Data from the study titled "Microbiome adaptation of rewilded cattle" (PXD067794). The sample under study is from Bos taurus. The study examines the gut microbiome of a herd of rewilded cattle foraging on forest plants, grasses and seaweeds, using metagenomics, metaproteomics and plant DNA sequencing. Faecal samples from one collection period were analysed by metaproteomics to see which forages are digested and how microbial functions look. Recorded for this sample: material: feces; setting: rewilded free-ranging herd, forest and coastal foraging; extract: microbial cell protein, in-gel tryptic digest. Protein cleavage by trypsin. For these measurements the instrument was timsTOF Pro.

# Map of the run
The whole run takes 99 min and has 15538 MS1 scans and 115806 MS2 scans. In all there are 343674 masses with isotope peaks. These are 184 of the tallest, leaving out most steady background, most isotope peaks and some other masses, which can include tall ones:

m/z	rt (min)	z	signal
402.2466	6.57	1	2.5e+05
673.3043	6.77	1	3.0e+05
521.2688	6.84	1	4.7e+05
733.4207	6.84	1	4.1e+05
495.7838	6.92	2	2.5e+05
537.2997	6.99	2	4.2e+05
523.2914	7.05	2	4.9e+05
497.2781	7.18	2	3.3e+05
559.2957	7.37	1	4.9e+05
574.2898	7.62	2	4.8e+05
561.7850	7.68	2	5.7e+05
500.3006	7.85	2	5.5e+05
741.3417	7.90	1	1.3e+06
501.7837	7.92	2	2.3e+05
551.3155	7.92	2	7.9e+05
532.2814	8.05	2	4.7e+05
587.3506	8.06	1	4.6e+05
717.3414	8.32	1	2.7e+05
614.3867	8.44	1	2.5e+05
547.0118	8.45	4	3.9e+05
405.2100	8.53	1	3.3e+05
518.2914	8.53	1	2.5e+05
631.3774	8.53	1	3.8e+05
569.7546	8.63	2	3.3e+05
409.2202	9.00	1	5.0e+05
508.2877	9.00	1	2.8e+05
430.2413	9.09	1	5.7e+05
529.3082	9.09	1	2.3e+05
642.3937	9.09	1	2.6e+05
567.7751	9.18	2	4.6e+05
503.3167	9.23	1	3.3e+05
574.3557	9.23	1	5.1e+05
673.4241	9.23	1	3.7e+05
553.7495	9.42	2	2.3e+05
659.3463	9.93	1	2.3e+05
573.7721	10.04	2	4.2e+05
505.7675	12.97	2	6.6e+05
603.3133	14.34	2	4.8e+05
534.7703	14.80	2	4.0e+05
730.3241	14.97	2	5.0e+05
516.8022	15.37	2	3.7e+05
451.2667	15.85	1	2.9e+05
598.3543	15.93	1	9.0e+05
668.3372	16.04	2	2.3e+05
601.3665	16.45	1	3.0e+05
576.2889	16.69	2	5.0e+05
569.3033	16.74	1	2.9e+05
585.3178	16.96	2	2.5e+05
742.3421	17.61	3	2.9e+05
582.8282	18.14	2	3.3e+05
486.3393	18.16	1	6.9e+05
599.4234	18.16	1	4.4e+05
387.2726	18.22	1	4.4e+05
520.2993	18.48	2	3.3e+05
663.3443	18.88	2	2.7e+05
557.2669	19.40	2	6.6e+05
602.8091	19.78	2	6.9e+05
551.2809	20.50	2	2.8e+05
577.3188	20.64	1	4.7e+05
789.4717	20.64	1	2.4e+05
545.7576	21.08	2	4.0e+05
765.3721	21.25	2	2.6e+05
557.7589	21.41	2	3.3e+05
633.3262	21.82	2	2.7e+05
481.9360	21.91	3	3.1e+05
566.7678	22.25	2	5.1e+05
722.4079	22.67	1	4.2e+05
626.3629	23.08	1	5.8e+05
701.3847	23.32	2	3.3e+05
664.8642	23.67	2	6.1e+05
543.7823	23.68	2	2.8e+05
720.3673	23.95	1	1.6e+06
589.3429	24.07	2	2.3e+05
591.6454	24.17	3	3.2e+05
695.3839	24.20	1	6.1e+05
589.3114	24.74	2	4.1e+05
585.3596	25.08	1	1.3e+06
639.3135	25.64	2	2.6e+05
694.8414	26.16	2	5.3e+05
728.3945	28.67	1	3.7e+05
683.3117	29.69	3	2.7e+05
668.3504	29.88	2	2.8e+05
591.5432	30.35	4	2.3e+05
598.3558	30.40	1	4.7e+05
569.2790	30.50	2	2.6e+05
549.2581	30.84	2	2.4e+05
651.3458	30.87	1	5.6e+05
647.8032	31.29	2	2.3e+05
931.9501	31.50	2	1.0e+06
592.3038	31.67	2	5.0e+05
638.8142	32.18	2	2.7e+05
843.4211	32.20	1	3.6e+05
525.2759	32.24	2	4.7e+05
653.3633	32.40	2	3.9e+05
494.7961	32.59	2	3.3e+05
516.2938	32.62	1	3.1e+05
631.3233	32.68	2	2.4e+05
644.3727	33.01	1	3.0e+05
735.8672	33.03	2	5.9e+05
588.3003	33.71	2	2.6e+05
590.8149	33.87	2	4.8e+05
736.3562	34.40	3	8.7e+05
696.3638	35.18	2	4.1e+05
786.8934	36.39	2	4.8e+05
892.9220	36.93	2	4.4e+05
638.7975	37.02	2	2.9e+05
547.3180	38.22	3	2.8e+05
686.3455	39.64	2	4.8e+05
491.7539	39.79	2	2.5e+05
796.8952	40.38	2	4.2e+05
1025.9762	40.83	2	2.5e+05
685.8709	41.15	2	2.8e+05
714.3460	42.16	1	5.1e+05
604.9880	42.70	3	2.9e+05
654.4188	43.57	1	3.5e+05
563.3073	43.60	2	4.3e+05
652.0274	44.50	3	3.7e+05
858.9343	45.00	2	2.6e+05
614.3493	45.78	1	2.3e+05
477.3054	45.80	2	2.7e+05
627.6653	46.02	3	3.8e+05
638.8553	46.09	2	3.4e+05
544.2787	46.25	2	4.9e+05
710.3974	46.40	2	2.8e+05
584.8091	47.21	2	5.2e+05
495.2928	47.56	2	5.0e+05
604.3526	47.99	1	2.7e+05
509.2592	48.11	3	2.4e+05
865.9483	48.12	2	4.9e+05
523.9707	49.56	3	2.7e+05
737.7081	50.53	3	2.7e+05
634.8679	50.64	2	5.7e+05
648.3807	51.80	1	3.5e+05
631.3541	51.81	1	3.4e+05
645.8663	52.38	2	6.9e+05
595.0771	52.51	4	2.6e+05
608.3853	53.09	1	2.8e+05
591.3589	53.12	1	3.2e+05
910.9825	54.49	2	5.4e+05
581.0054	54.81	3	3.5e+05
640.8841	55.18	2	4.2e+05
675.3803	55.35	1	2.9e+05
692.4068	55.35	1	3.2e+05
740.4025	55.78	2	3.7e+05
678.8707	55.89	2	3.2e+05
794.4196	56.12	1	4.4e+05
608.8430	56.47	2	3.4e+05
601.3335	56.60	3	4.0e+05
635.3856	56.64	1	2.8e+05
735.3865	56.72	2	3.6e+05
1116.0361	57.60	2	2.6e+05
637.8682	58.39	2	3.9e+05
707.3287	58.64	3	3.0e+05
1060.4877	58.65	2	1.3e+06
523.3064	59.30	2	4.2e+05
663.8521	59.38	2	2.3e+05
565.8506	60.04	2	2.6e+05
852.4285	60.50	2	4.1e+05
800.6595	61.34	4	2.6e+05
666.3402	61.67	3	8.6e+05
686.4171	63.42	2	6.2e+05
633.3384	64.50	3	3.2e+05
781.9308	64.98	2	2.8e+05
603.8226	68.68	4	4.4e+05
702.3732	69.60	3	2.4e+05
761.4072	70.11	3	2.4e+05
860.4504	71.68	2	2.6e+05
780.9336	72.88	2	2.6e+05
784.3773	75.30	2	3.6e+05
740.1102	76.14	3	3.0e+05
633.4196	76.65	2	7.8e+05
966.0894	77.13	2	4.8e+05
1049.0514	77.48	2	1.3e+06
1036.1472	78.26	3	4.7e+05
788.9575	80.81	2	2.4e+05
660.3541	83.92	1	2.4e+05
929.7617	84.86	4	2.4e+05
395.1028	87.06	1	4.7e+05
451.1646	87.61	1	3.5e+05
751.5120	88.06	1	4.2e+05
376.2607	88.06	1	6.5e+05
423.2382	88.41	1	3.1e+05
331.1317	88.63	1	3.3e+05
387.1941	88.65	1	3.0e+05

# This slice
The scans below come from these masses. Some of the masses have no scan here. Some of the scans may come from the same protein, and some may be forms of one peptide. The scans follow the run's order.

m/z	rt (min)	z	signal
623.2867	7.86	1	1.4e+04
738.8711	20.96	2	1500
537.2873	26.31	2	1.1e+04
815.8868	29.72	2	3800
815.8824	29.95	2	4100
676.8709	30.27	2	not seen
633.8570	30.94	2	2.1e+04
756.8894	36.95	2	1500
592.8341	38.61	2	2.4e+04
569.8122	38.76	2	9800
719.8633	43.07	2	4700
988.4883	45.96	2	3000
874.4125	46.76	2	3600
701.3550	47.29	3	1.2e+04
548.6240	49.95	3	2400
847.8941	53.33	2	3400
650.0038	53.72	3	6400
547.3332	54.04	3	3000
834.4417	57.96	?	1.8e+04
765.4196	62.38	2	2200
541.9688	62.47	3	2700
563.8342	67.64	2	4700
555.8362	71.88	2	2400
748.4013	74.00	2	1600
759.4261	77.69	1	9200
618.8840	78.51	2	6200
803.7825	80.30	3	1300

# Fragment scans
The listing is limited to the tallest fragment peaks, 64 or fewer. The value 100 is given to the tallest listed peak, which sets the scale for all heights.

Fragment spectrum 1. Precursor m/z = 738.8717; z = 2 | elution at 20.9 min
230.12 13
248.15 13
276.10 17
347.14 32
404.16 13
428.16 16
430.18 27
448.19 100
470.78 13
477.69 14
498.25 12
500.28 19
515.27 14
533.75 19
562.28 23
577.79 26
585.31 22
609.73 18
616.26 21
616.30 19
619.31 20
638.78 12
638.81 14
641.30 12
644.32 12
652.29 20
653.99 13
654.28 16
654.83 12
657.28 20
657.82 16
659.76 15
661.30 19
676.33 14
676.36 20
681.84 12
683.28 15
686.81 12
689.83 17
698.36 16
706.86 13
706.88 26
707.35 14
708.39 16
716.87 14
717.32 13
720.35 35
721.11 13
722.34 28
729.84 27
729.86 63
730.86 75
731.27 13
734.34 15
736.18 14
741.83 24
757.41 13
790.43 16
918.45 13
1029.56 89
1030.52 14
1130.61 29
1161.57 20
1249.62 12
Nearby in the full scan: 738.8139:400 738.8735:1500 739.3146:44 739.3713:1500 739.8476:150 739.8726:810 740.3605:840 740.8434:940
Candidate: M(ox)AGATPLVTAGSQEK (0.90)
Source protein: Tumor protein p53 inducible protein 3 (TP53I3, Q0VC75)
Ion assignments: 448.19 b5, 1029.56 y10, 729.86 p-18(2+), 720.35 y7, 347.14 b4, 1130.61 y11, 430.18 b5-18, 706.88 p-64(2+), 619.31 y6, 276.10 b3, 515.27 y10(2+)

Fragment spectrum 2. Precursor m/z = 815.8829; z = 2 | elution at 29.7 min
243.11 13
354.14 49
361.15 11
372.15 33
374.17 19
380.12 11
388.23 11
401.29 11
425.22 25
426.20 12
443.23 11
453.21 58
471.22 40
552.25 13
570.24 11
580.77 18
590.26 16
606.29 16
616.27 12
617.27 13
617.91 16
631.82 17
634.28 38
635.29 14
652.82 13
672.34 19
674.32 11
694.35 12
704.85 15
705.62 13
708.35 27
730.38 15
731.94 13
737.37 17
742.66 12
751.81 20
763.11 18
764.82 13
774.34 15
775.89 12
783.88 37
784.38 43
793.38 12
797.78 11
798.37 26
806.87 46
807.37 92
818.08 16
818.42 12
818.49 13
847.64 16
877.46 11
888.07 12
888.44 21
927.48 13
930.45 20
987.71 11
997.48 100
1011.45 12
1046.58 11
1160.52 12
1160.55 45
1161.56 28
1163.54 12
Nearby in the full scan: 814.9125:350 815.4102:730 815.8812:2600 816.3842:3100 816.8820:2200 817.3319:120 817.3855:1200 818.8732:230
Candidate: EGGQVYGTM(ox)SGM(ox)LIR (0.90)
Source protein: Proteasome subunit beta type-9 (PSMB9, Q3SZC2)
Ion assignments: 997.48 y9, 807.37 p-17(2+), 453.21 b5-18, 354.14 b4-18, 806.87 p-18(2+), 1160.55 y10, 471.22 b5, 634.28 b6, 372.15 b4, 580.77 y10(2+), 606.29 a6, 774.34 b8-18, 616.27 b6-18, 694.35 y12(2+), 401.29 y3

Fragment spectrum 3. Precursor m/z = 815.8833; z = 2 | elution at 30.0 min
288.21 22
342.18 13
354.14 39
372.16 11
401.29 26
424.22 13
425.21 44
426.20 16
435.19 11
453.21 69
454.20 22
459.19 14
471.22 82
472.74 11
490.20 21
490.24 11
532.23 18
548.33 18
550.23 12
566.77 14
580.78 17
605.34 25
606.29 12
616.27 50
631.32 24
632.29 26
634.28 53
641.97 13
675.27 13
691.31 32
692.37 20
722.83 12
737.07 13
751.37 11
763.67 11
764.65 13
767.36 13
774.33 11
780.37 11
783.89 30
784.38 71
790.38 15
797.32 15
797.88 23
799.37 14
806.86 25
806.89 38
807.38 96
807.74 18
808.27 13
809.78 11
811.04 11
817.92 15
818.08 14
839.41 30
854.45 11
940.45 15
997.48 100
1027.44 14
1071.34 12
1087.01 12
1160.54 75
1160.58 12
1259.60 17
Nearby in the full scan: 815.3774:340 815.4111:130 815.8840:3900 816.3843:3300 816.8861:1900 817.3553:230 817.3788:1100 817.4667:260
Same precursor as scan 2 and at about the same time. Shared peaks include that scan's b4, b5, b6, y3, y9, y10 and y10(2+).
Candidate: EGGQVYGTM(ox)SGM(ox)LIR (0.99)
Source protein: Proteasome subunit beta type-9 (PSMB9, Q3SZC2)
Ion assignments: 997.48 y9, 807.38 p-17(2+), 471.22 b5, 1160.54 y10, 453.21 b5-18, 634.28 b6, 616.27 b6-18, 354.14 b4-18, 691.31 b7, 839.41 y7, 401.29 y3, 806.86 p-18(2+), 605.34 y5, 454.20 b5-17, 692.37 y6, 548.33 y4, 580.78 y10(2+), 1259.60 y11, 940.45 y8, 606.29 a6, 372.16 b4, 490.24 y9-18(2+), 751.37 y14(2+), 774.33 b8-18

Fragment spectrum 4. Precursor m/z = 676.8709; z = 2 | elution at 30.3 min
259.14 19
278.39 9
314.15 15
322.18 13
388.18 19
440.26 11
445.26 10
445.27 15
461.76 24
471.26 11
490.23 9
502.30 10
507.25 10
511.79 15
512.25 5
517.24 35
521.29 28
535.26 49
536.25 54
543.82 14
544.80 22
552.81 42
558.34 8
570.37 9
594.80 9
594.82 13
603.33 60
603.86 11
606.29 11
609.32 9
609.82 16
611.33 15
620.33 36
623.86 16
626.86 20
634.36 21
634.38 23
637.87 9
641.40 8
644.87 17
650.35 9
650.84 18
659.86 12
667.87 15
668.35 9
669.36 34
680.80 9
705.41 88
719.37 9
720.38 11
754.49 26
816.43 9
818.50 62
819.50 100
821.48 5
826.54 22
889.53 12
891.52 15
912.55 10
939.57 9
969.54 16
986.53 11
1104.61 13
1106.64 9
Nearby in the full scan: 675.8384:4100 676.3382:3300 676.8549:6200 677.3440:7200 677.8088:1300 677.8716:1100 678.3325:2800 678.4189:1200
Candidate: FTTNAIALAM(ox)KR (0.99)
Source protein: Proteasome subunit beta type-9 (PSMB9, Q3SZC2)
Ion assignments: 705.41 y6, 818.50 y7, 603.33 y11(2+), 535.26 b5, 552.81 y10(2+), 517.24 b5-18, 521.29 y4, 754.49 y7-64, 634.38 y5, 388.18 int. TTNA, 667.87 p-18(2+), 543.82 y10-18(2+), 594.82 y11-17(2+), 1104.61 y10, 889.53 y8, 986.53 y9-17, 445.26 y8(2+), 502.30 y9(2+), 668.35 p-17(2+), 719.37 b7, 939.57 y9-64

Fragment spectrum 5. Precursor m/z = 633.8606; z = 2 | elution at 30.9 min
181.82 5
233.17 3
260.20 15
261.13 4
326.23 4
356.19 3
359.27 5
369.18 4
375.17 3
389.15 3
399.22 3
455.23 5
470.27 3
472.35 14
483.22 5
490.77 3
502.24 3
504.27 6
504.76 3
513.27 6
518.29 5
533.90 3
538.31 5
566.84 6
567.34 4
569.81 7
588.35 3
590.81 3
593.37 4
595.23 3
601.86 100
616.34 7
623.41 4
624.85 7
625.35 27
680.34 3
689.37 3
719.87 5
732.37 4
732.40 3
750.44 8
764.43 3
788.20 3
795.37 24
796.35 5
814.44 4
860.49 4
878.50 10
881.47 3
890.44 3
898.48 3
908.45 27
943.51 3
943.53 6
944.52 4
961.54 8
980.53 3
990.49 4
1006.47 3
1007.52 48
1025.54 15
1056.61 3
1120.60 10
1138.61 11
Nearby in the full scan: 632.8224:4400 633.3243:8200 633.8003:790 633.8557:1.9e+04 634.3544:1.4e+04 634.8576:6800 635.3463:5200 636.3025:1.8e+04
Candidate: KLM(ox)QYDIVIK (0.99)
Source protein: Inter-alpha-trypsin inhibitor heavy chain H1 (ITIH1, Q0VCM5)
Ion assignments: 601.86 p-64(2+), 1007.52 b8, 625.35 p-17(2+), 908.45 b7, 795.37 b6, 260.20 y2, 1025.54 y8, 472.35 y4, 1138.61 y9, 878.50 y7, 1120.60 b9, 961.54 y8-64, 750.44 y6, 616.34 b5-64, 569.81 y9(2+), 624.85 p-18(2+), 513.27 y8(2+), 504.27 b8(2+), 359.27 y3, 990.49 b8-17, 860.49 y7-18, 680.34 b5, 890.44 b7-18, 1056.61 b9-64, 504.76 y8-17(2+)

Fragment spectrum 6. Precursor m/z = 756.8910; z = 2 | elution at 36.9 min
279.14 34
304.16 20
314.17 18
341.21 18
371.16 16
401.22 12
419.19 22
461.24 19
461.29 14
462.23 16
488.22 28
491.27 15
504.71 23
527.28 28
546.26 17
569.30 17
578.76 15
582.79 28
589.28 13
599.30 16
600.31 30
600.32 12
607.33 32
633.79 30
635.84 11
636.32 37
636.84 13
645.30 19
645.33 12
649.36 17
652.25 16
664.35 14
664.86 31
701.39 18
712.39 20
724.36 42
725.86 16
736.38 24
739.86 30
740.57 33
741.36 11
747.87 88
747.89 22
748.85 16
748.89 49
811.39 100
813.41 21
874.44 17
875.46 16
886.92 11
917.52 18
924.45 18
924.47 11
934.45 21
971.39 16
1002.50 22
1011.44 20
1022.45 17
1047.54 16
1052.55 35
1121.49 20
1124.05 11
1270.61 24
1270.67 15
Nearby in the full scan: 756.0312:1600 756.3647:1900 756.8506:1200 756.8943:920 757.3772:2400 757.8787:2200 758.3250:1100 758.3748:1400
Candidate: ELAFQISKEYER (0.99)
Source protein: Spliceosome RNA helicase DDX39B (DDX39B, Q3T147)
Ion assignments: 811.39 y6, 724.36 y5, 1052.55 y8, 600.31 y9(2+), 747.89 p-18(2+), 304.16 y2, 461.24 b4, 314.17 b3, 917.52 b8, 924.47 y7

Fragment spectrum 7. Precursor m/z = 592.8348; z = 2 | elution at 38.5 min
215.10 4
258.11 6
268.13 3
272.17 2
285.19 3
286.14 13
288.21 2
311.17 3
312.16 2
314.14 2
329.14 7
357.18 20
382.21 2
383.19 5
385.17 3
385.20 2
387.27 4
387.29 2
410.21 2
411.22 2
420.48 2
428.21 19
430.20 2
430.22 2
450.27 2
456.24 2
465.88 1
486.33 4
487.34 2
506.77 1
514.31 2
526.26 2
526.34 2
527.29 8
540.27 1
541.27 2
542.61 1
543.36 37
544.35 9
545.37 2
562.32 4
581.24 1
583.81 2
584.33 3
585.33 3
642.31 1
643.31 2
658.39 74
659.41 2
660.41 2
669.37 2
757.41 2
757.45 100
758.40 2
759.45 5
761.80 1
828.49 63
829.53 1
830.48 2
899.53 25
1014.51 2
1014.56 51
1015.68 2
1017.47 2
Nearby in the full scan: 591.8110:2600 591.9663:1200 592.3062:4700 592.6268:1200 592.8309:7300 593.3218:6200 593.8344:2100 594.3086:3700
Candidate: AVDAAVDGVVIR (0.99)
Source protein: Inter-alpha-trypsin inhibitor heavy chain H1 (ITIH1, Q0VCM5)
Ion assignments: 757.45 y7, 658.39 y6, 828.49 y8, 1014.56 y10, 543.36 y5, 899.53 y9, 357.18 b4, 428.21 b5, 286.14 b3, 527.29 b6, 258.11 int. DAA, 387.27 y3, 215.10 int. VD, 584.33 p-17(2+), 268.13 b3-18, 450.27 y9(2+), 526.34 y5-17, 642.31 b7

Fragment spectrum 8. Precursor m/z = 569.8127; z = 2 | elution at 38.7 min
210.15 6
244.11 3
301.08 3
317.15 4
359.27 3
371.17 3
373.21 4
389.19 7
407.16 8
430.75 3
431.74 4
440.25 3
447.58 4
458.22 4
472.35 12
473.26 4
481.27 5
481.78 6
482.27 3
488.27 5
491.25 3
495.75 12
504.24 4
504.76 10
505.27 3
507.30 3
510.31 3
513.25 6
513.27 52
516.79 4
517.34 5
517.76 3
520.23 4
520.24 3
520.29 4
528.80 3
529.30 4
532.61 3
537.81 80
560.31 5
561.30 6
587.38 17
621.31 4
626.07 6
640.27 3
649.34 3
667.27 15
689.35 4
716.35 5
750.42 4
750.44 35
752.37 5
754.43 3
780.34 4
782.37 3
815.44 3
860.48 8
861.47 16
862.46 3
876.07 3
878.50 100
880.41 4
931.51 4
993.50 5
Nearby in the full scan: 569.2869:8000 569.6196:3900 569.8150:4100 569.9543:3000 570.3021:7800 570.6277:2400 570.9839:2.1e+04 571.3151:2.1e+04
Relative to scan 5, this peptide measures about 128.10 Da lighter. Shared peaks include that scan's y3, y4, y6, y7 and y8(2+). Moved by the same mass: that scan's b6 to 667.27 (b5 here), b7 to 780.34 (b6 here).
Candidate: LM(ox)QYDIVIK (0.99)
Source protein: Inter-alpha-trypsin inhibitor heavy chain H1 (ITIH1, Q0VCM5)
Ion assignments: 878.50 y7, 537.81 p-64(2+), 513.27 y8(2+), 750.44 y6, 587.38 y5, 861.47 y7-17, 667.27 b5, 472.35 y4, 504.76 y8-17(2+), 860.48 y7-18, 407.16 int. QYD, 389.19 b3, 561.30 p-17(2+), 481.27 y8-64(2+), 780.34 b6, 430.75 y7-18(2+), 491.25 int. YDIV, 520.24 int. QYDI, 371.17 b3-18, 359.27 y3

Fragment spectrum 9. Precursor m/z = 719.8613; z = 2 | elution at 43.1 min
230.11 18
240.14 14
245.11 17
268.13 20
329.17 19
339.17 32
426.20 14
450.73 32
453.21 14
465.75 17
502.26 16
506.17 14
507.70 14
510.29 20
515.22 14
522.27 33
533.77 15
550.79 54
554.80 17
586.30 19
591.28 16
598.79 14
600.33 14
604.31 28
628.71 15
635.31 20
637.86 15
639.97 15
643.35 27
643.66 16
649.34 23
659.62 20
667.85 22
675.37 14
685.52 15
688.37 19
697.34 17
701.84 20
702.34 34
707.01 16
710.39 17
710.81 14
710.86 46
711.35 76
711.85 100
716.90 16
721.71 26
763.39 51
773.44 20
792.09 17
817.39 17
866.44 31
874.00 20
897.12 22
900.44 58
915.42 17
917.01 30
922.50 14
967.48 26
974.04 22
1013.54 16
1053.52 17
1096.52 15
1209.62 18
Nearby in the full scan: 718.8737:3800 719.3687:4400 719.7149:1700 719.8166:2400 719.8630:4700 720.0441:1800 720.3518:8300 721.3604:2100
Candidate: unassigned
Some peaks fit a peptide that may have been co-isolated: TQLETYVSNLDR, 2+, precursor 719.86. Ions: 230.11 b2, 604.31 y5, 866.44 y7, 967.48 y8, 1096.52 y9, 1209.62 y10

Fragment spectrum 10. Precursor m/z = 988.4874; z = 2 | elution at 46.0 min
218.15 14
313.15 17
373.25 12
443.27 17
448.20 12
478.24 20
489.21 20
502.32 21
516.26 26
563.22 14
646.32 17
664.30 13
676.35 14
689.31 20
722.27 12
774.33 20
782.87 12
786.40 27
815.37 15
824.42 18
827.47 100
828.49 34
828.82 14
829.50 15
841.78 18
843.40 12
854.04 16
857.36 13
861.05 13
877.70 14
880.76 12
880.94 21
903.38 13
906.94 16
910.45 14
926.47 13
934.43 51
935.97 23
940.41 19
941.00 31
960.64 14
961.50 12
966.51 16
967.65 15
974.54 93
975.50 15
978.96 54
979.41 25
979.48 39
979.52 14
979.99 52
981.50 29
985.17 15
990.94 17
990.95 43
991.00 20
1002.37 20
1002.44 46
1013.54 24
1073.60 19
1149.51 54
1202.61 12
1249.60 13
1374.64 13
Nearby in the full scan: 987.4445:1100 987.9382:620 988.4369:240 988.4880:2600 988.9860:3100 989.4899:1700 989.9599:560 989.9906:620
Candidate: ASGLGEGDSEVFPTQQVVR (0.90)
Source protein: Non-lysosomal glucosylceramidase (GBA2, F1MND2)
Ion assignments: 827.47 y7, 974.54 y8, 1149.51 b12, 979.99 p-17(2+), 1002.44 b11, 979.48 p-18(2+), 880.94 y16(2+), 774.33 b9, 1073.60 y9, 824.42 y15(2+), 903.38 b10, 373.25 y3

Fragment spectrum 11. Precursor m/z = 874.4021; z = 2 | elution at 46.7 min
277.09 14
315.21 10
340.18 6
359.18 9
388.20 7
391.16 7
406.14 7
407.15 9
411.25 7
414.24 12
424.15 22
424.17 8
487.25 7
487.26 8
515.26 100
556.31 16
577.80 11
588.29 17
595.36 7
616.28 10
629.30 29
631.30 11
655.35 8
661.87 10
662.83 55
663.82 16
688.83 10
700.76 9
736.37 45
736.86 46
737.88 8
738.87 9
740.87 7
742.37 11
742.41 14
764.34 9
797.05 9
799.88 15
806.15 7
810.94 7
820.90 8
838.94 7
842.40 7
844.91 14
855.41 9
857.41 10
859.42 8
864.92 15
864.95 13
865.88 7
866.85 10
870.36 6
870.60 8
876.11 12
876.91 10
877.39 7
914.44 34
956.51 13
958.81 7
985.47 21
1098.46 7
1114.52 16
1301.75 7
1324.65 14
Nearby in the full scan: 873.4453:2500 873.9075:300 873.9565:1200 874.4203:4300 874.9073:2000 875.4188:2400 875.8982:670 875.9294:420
Candidate: EM(ox)FPIEAGDINPENR (0.99)
Source protein: Neutrophil cytosol factor 1 (NCF1, O77774)
Ion assignments: 515.26 y4, 662.83 y12(2+), 736.37 y13(2+), 914.44 y8, 629.30 y5, 424.15 b3, 985.47 y9, 1114.52 y10, 277.09 b2, 1324.65 y12, 742.37 y6, 616.28 b5-18, 857.41 y7, 487.26 int. FPIE, 865.88 p-17(2+), 842.40 p-64(2+), 406.14 b3-18, 340.18 int. PIE

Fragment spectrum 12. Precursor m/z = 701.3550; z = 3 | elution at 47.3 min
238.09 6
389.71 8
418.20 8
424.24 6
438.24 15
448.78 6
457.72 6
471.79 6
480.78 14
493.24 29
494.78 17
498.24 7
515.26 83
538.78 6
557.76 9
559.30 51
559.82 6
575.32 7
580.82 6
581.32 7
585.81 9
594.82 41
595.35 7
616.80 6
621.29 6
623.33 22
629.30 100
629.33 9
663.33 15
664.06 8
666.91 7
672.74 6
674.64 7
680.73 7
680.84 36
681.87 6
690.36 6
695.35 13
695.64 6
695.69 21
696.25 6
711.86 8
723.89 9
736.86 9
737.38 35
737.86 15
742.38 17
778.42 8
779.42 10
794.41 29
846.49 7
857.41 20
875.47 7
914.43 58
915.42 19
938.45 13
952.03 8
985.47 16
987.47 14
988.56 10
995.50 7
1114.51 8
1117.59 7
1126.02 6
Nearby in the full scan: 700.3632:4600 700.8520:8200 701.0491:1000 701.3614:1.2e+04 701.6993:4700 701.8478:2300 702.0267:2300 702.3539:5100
Compared with scan 11, this peptide measures about 354.25 Da heavier. The peaks in common include scan 11's y4, y5, y6, y7, y8, y9 and y10. Shifted by that mass: scan 11's b3 to 778.42 (b6 here).
Candidate: ILKEM(ox)FPIEAGDINPENR (0.99)
Source protein: Neutrophil cytosol factor 1 (NCF1, O77774)
Ion assignments: 629.30 y5, 515.26 y4, 914.43 y8, 559.30 b9(2+), 594.82 b10(2+), 680.84 b12(2+), 737.38 b13(2+), 493.24 y9(2+), 794.41 b14(2+), 623.33 b11(2+), 695.69 p-17(3+), 857.41 y7, 742.38 y6, 494.78 b8(2+), 985.47 y9, 438.24 b7(2+), 695.35 p-18(3+), 938.45 y16(2+), 988.56 b8, 585.81 b10-18(2+), 557.76 y10(2+), 778.42 b6, 389.71 b6(2+), 418.20 y3, 1114.51 y10, 498.24 y4-17, 875.47 b7, 1117.59 b9, 457.72 y8(2+)

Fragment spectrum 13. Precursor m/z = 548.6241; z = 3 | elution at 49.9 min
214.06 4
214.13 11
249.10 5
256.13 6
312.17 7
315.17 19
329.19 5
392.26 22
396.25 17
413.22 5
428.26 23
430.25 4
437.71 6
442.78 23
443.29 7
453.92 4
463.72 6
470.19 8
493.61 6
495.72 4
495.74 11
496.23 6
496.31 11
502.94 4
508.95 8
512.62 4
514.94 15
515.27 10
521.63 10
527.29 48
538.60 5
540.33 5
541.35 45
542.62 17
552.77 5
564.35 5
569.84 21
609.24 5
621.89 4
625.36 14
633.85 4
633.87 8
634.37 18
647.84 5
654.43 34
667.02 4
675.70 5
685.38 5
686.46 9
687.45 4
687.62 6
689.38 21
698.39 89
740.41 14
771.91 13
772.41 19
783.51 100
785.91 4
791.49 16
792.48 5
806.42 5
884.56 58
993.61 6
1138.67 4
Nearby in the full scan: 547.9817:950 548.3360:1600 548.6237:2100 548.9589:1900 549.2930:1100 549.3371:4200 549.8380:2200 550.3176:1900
Candidate: TM(ox)EQFSIHIIVGPR (0.99)
Source protein: Inter-alpha-trypsin inhibitor heavy chain H1 (ITIH1, Q0VCM5)
Ion assignments: 698.39 y12(2+), 527.29 p-64(3+), 541.35 y5, 654.43 y6, 428.26 y4, 689.38 y12-18(2+), 569.84 y10(2+), 772.41 y13(2+) iso1, 396.25 y7(2+), 542.62 p-18(3+), 791.49 y7, 514.94 y13(3+), 625.36 y11-17(2+), 771.91 y13(2+), 496.31 y9(2+), 633.87 y11(2+), 329.19 y3, 1138.67 y10, 495.72 b8(2+)

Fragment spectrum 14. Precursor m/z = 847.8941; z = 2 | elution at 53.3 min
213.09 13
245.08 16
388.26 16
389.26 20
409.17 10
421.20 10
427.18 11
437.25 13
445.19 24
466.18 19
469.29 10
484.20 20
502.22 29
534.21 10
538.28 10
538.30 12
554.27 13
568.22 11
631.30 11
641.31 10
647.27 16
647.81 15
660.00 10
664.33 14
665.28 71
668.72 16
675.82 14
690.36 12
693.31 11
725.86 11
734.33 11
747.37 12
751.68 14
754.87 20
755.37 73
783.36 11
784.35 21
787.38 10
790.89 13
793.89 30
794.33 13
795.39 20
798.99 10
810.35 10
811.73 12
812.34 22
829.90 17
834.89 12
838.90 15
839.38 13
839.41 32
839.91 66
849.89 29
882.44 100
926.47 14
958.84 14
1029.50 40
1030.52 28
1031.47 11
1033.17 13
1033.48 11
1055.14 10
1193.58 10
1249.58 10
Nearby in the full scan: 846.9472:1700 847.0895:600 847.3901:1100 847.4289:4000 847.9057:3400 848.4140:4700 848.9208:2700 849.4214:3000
Candidate: EDVTGYFPSM(ox)YLQK as its M+1 isotope (0.95); or EDVTGYFP(ox)SMYLQK as its M+1 isotope (0.05)
Source protein: Neutrophil cytosol factor 1 (NCF1, O77774)
Ion assignments (top candidate): 882.44 y7, 665.28 b6, 1029.50 y8, 502.22 b5, 445.19 b4, 812.34 b7, 784.35 a7, 484.20 b5-18, 388.26 y3, 245.08 b2, 647.27 b6-18, 675.82 y11(2+), 794.33 b7-18, 427.18 b4-18, 1249.58 y10

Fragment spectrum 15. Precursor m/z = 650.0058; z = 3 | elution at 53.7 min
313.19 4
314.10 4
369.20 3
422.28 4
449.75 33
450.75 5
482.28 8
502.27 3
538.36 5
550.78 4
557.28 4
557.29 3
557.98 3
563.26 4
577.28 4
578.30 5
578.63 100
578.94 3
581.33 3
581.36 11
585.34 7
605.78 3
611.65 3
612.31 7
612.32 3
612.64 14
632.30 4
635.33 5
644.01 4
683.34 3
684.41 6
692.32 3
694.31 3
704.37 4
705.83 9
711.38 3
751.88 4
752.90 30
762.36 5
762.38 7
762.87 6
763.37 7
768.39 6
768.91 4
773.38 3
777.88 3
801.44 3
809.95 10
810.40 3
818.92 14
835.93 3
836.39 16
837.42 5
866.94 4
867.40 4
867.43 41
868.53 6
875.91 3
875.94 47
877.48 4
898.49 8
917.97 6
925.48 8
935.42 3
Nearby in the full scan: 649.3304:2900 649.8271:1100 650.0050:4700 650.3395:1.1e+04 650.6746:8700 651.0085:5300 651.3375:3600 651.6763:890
Candidate: ITPLLM(ox)YSDPGYVIHGR (0.99)
Source protein: Ectonucleotide pyrophosphatase/phosphodiesterase family member 7 (ENPP7, F1N1R7)
Ion assignments: 578.63 y15(3+), 867.43 y15(2+), 449.75 y8(2+), 612.64 y16(3+) iso1, 818.92 y14(2+), 581.36 y5, 705.83 y12(2+), 482.28 y4, 898.49 y8, 612.31 y16(3+), 917.97 y16(2+), 538.36 b5, 762.36 y13(2+), 550.78 y10(2+), 632.30 y11(2+), 644.01 p-18(3+), 810.40 y14-17(2+), 801.44 y7, 369.20 y3
Likely also present: VVNTDYNQFAIVYFKK, 3+, precursor 650.34. Ions: 313.19 b3, 585.34 y4, 684.41 y5, 692.32 b6, 868.53 y7

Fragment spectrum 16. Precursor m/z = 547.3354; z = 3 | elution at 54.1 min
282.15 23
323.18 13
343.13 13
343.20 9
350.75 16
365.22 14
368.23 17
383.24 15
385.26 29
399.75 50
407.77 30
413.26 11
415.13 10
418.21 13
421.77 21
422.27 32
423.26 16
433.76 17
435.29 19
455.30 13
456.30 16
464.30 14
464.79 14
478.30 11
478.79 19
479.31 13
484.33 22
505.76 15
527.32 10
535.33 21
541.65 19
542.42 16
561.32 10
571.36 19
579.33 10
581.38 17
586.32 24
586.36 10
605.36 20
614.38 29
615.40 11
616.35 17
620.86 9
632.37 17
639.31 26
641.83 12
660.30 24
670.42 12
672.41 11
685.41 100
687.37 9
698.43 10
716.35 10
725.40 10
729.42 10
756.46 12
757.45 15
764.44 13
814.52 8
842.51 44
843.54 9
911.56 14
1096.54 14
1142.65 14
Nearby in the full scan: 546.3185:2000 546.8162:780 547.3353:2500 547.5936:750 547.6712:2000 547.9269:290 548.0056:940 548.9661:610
Candidate: KKPFIDLINSVPLR (0.99)
Source protein: Non-lysosomal glucosylceramidase (GBA2, F1MND2)
Ion assignments: 685.41 y6, 399.75 y7(2+), 842.51 b7, 385.26 y3, 484.33 y4, 421.77 b7(2+), 535.33 b9(2+), 571.36 y5, 541.65 p-17(3+), 368.23 y3-17, 456.30 y8(2+), 365.22 b6(2+), 911.56 y8, 756.46 y13(2+), 478.30 b8(2+), 729.42 b6, 343.20 y6(2+), 814.52 a7

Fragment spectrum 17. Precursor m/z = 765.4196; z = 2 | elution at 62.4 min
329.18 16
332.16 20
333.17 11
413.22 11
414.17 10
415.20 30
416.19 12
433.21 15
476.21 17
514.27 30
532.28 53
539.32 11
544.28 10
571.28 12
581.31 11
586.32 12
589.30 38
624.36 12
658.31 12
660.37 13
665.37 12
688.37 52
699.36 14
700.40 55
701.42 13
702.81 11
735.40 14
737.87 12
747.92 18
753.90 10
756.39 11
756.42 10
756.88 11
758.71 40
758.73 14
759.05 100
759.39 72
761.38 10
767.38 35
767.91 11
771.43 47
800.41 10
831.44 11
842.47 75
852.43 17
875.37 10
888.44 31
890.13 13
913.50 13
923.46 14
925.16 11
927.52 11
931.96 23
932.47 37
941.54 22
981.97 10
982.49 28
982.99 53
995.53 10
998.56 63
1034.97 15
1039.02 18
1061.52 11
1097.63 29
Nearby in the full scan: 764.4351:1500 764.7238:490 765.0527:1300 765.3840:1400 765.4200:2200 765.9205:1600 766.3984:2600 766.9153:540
Candidate: SPFTVGVAAPLDLSR (0.99)
Source protein: Filamin B (FLNB, E1BKX7)
Ion assignments: 842.47 y8, 759.39 b8, 998.56 y10, 700.40 y6, 532.28 b5, 688.37 b7, 771.43 y7, 589.30 b6, 514.27 b5-18, 415.20 b4-18, 1097.63 y11, 941.54 y9, 332.16 b3, 433.21 b4, 660.37 a7, 571.28 b6-18, 586.32 y5-17, 413.22 y8-17(2+), 756.42 p-18(2+)

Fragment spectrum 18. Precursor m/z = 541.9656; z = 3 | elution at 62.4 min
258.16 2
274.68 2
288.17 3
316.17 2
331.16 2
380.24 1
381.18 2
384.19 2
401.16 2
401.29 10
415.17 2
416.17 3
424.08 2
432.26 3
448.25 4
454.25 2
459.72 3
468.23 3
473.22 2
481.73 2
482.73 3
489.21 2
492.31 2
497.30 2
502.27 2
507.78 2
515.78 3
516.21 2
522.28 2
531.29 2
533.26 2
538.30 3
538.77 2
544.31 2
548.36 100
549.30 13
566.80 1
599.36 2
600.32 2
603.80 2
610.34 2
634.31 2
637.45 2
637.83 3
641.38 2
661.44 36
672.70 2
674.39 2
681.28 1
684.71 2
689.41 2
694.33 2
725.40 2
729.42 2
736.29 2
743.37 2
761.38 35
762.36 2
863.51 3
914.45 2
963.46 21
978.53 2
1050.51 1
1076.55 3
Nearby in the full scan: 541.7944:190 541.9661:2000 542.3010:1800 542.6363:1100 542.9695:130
Candidate: KVGYTPDW(ox)IFLLR (0.90)
Source protein: Clathrin heavy chain 1 (CLTC, P49951)
Ion assignments: 548.36 y4, 661.44 y5, 761.38 b7, 963.46 b8, 549.30 b5, 401.29 y3, 448.25 b4, 432.26 y6(2+), 538.30 y8(2+), 288.17 int. W(ox)I-28, 1076.55 b9, 863.51 y6, 316.17 int. W(ox)I, 274.68 y4(2+), 516.21 int. TPDW(ox), 603.80 b10-17(2+), 978.53 y7, 473.22 b8-18(2+), 538.77 b9(2+), 725.40 b12(2+), 531.29 b5-18, 743.37 b7-18

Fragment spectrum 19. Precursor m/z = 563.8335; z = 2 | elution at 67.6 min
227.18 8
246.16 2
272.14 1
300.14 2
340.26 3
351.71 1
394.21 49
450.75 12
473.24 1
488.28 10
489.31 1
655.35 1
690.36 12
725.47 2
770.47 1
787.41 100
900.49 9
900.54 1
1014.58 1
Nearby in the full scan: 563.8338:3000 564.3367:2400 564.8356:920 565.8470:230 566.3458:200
Candidate: LLLPW(ox)LEAR (0.90)
Source protein: Clathrin heavy chain 1 (CLTC, P49951)
Ion assignments: 787.41 y6, 394.21 y6(2+), 450.75 y7(2+), 690.36 y5, 488.28 y4, 900.49 y7, 227.18 b2, 340.26 b3, 246.16 y2, 300.14 int. PW(ox), 272.14 int. PW(ox)-28

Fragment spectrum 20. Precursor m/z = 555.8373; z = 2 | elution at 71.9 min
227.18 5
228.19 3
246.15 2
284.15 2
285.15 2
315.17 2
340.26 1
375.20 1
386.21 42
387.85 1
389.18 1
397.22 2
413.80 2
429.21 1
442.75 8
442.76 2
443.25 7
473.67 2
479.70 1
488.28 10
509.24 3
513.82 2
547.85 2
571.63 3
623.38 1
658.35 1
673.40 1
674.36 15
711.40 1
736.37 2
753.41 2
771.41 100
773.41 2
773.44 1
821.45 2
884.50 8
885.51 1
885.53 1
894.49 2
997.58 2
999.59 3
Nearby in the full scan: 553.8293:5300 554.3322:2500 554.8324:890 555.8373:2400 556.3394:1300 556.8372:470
Against scan 19, the neutral mass is about 15.99 Da lighter. Recurring here: that scan's b2, b3 and y4. Shifted by that mass, divided by the ion's charge: scan 19's y5 to 674.36, y6 to 771.41, y6(2+) to 386.21, y7 to 884.50, y7(2+) to 442.75.
Candidate: LLLPWLEAR (0.99)
Source protein: Clathrin heavy chain 1 (CLTC, P49951)
Ion assignments: 771.41 y6, 386.21 y6(2+), 674.36 y5, 488.28 y4, 884.50 y7, 442.75 y7(2+), 227.18 b2, 397.22 int. LPW, 997.58 y8, 753.41 y6-18, 340.26 b3, 623.38 b5, 375.20 y3

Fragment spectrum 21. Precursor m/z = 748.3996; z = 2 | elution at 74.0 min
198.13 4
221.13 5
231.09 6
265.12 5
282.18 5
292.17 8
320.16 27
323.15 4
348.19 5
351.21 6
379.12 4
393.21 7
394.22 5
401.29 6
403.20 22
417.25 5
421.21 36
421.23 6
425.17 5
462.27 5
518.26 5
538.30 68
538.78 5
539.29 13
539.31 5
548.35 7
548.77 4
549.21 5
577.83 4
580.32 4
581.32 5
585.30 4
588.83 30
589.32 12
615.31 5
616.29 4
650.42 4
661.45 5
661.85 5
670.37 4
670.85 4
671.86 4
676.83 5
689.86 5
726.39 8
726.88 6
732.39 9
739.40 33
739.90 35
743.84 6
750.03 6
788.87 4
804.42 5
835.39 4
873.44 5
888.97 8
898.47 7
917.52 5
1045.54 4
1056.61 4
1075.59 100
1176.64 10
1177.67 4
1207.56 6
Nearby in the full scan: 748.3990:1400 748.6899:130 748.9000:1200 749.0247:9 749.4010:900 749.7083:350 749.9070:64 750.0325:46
Compared with scan 18, this peptide measures about 128.09 Da lighter. Shared peaks include that scan's y3, y4, y5 and y8(2+). Moved by the same mass: that scan's b4 to 320.16 (b3 here), b5 to 421.21 (b4 here).
Candidate: VGYTPDW(ox)IFLLR (0.70)
Source protein: Clathrin heavy chain 1 (CLTC, P49951), if the peptide is right
Ion assignments: 1075.59 y8, 538.30 y8(2+), 421.21 b4, 739.90 p-17(2+), 739.40 p-18(2+), 588.83 y9(2+), 320.16 b3, 403.20 b4-18, 1176.64 y9, 292.17 a3, 548.35 y4, 393.21 a4, 401.29 y3, 661.45 y5, 265.12 int. YT, 689.86 y11-18(2+), 518.26 b5, 661.85 y10-17(2+), 580.32 y9-17(2+), 670.37 y10(2+)

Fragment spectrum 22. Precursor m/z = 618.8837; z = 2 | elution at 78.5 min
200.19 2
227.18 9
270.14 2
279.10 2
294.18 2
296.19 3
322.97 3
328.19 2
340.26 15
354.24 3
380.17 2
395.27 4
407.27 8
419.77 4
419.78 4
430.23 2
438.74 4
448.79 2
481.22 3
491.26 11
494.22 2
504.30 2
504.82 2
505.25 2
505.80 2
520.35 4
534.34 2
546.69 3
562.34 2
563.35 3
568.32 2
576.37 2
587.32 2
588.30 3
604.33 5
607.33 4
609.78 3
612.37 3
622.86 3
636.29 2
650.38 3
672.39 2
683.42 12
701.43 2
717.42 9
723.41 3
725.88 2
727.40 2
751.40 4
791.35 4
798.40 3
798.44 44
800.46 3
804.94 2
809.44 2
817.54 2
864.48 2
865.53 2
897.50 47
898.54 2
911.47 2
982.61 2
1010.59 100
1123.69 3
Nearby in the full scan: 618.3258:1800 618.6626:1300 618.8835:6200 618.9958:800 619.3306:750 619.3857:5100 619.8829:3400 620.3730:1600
Candidate: LILVDYILFK (0.99)
Source protein: SERPINA10 protein (SERPINA10, A5PJ69)
Ion assignments: 1010.59 y8, 897.50 y7, 798.44 y6, 340.26 b3, 683.42 y5, 717.42 b6, 227.18 b2, 407.27 y3, 520.35 y4, 1123.69 y9, 562.34 y9(2+), 328.19 int. LVD, 505.80 y8(2+), 294.18 y2, 279.10 int. DY

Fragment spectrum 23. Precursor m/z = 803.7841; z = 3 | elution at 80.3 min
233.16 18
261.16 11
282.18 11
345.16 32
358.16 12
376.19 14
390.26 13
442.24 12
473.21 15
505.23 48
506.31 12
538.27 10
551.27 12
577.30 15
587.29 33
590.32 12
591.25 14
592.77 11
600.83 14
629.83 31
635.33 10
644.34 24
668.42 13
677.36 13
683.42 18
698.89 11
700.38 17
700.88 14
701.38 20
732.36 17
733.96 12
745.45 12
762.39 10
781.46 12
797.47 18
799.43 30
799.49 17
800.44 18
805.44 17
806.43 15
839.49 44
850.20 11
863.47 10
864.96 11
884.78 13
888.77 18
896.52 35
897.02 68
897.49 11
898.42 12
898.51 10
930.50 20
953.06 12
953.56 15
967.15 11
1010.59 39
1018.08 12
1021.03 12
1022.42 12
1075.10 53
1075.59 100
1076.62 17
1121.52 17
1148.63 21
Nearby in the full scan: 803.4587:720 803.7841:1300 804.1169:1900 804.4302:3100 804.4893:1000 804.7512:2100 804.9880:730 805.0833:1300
Relative to scan 22, the neutral mass is about 1172.58 Da heavier. The peaks in common include scan 22's y5, y7 and y8. Shifted by that mass, divided by the ion's charge: that scan's y9(2+) to 1148.63 (y19(2+) here).
Candidate: LFDEINPDTKLILVDYILFK (0.99)
Source protein: SERPINA10 protein (SERPINA10, A5PJ69)
Ion assignments: 1075.59 y18(2+) iso1, 897.02 y15(2+) iso1, 1075.10 y18(2+), 505.23 b4, 839.49 y14(2+), 1010.59 y8, 896.52 y15(2+), 587.29 b10(2+), 1148.63 y19(2+), 683.42 y5, 233.16 a2, 700.38 b12(2+), 732.36 b6, 953.56 y16(2+) iso1, 376.19 b3, 358.16 int. DEI, 953.06 y16(2+), 261.16 b2, 897.49 y7, 635.33 b11-17(2+)

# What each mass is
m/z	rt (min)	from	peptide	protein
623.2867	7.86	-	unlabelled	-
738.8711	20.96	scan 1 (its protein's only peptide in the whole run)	M(ox)AGATPLVTAGSQEK	TP53I3 (rests on one peptide)
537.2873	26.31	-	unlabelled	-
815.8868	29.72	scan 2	EGGQVYGTM(ox)SGM(ox)LIR	PSMB9
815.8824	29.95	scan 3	EGGQVYGTM(ox)SGM(ox)LIR	PSMB9
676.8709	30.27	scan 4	FTTNAIALAM(ox)KR	PSMB9
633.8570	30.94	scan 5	KLM(ox)QYDIVIK	ITIH1
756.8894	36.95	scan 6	ELAFQISKEYER	DDX39B
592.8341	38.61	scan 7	AVDAAVDGVVIR	ITIH1
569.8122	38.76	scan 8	LM(ox)QYDIVIK	ITIH1
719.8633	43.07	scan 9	unlabelled	-
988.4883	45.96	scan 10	ASGLGEGDSEVFPTQQVVR	GBA2
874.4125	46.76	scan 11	EM(ox)FPIEAGDINPENR	NCF1
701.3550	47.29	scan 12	ILKEM(ox)FPIEAGDINPENR	NCF1
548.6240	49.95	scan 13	TM(ox)EQFSIHIIVGPR	ITIH1
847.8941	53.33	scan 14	EDVTGYFPSM(ox)YLQK as its M+1 isotope (site uncertain)	NCF1
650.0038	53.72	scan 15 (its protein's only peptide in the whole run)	ITPLLM(ox)YSDPGYVIHGR	ENPP7 (rests on one peptide)
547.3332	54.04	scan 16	KKPFIDLINSVPLR	GBA2
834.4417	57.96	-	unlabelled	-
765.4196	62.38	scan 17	SPFTVGVAAPLDLSR	FLNB
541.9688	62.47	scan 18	KVGYTPDW(ox)IFLLR	CLTC
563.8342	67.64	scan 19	LLLPW(ox)LEAR	CLTC
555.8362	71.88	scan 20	LLLPWLEAR	CLTC
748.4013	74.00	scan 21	VGYTPDW(ox)IFLLR (uncertain)	CLTC, if the peptide is right
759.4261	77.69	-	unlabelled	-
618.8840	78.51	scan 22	LILVDYILFK	SERPINA10
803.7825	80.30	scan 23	LFDEINPDTKLILVDYILFK	SERPINA10

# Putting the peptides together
- Scans 2, 3 and 4: 2 peptides of Proteasome subunit beta type-9 (PSMB9, Q3SZC2). These scans cover residues 127-141 and 174-185 of its 219 residues.
- Scans 5, 7, 8 and 13: 4 peptides of Inter-alpha-trypsin inhibitor heavy chain H1 (ITIH1, Q0VCM5). These scans cover residues 38-49, 137-150 and 166-175 of its 906 residues.
- Scans 10 and 16: 2 peptides of Non-lysosomal glucosylceramidase (GBA2, F1MND2). These scans cover residues 132-145 and 760-778 of its 926 residues.
- Scans 11, 12 and 14: 3 peptides of Neutrophil cytosol factor 1 (NCF1, O77774). These scans cover residues 53-70 and 269-282 of its 392 residues.
- Scans 18, 19 and 20: 2 peptides of Clathrin heavy chain 1 (CLTC, P49951). These scans cover residues 507-519 and 857-865 of its 1675 residues. Scan 21 may belong here too.
- Scans 22 and 23: 2 peptides of SERPINA10 protein (SERPINA10, A5PJ69). These scans cover residues 228-247 of its 452 residues.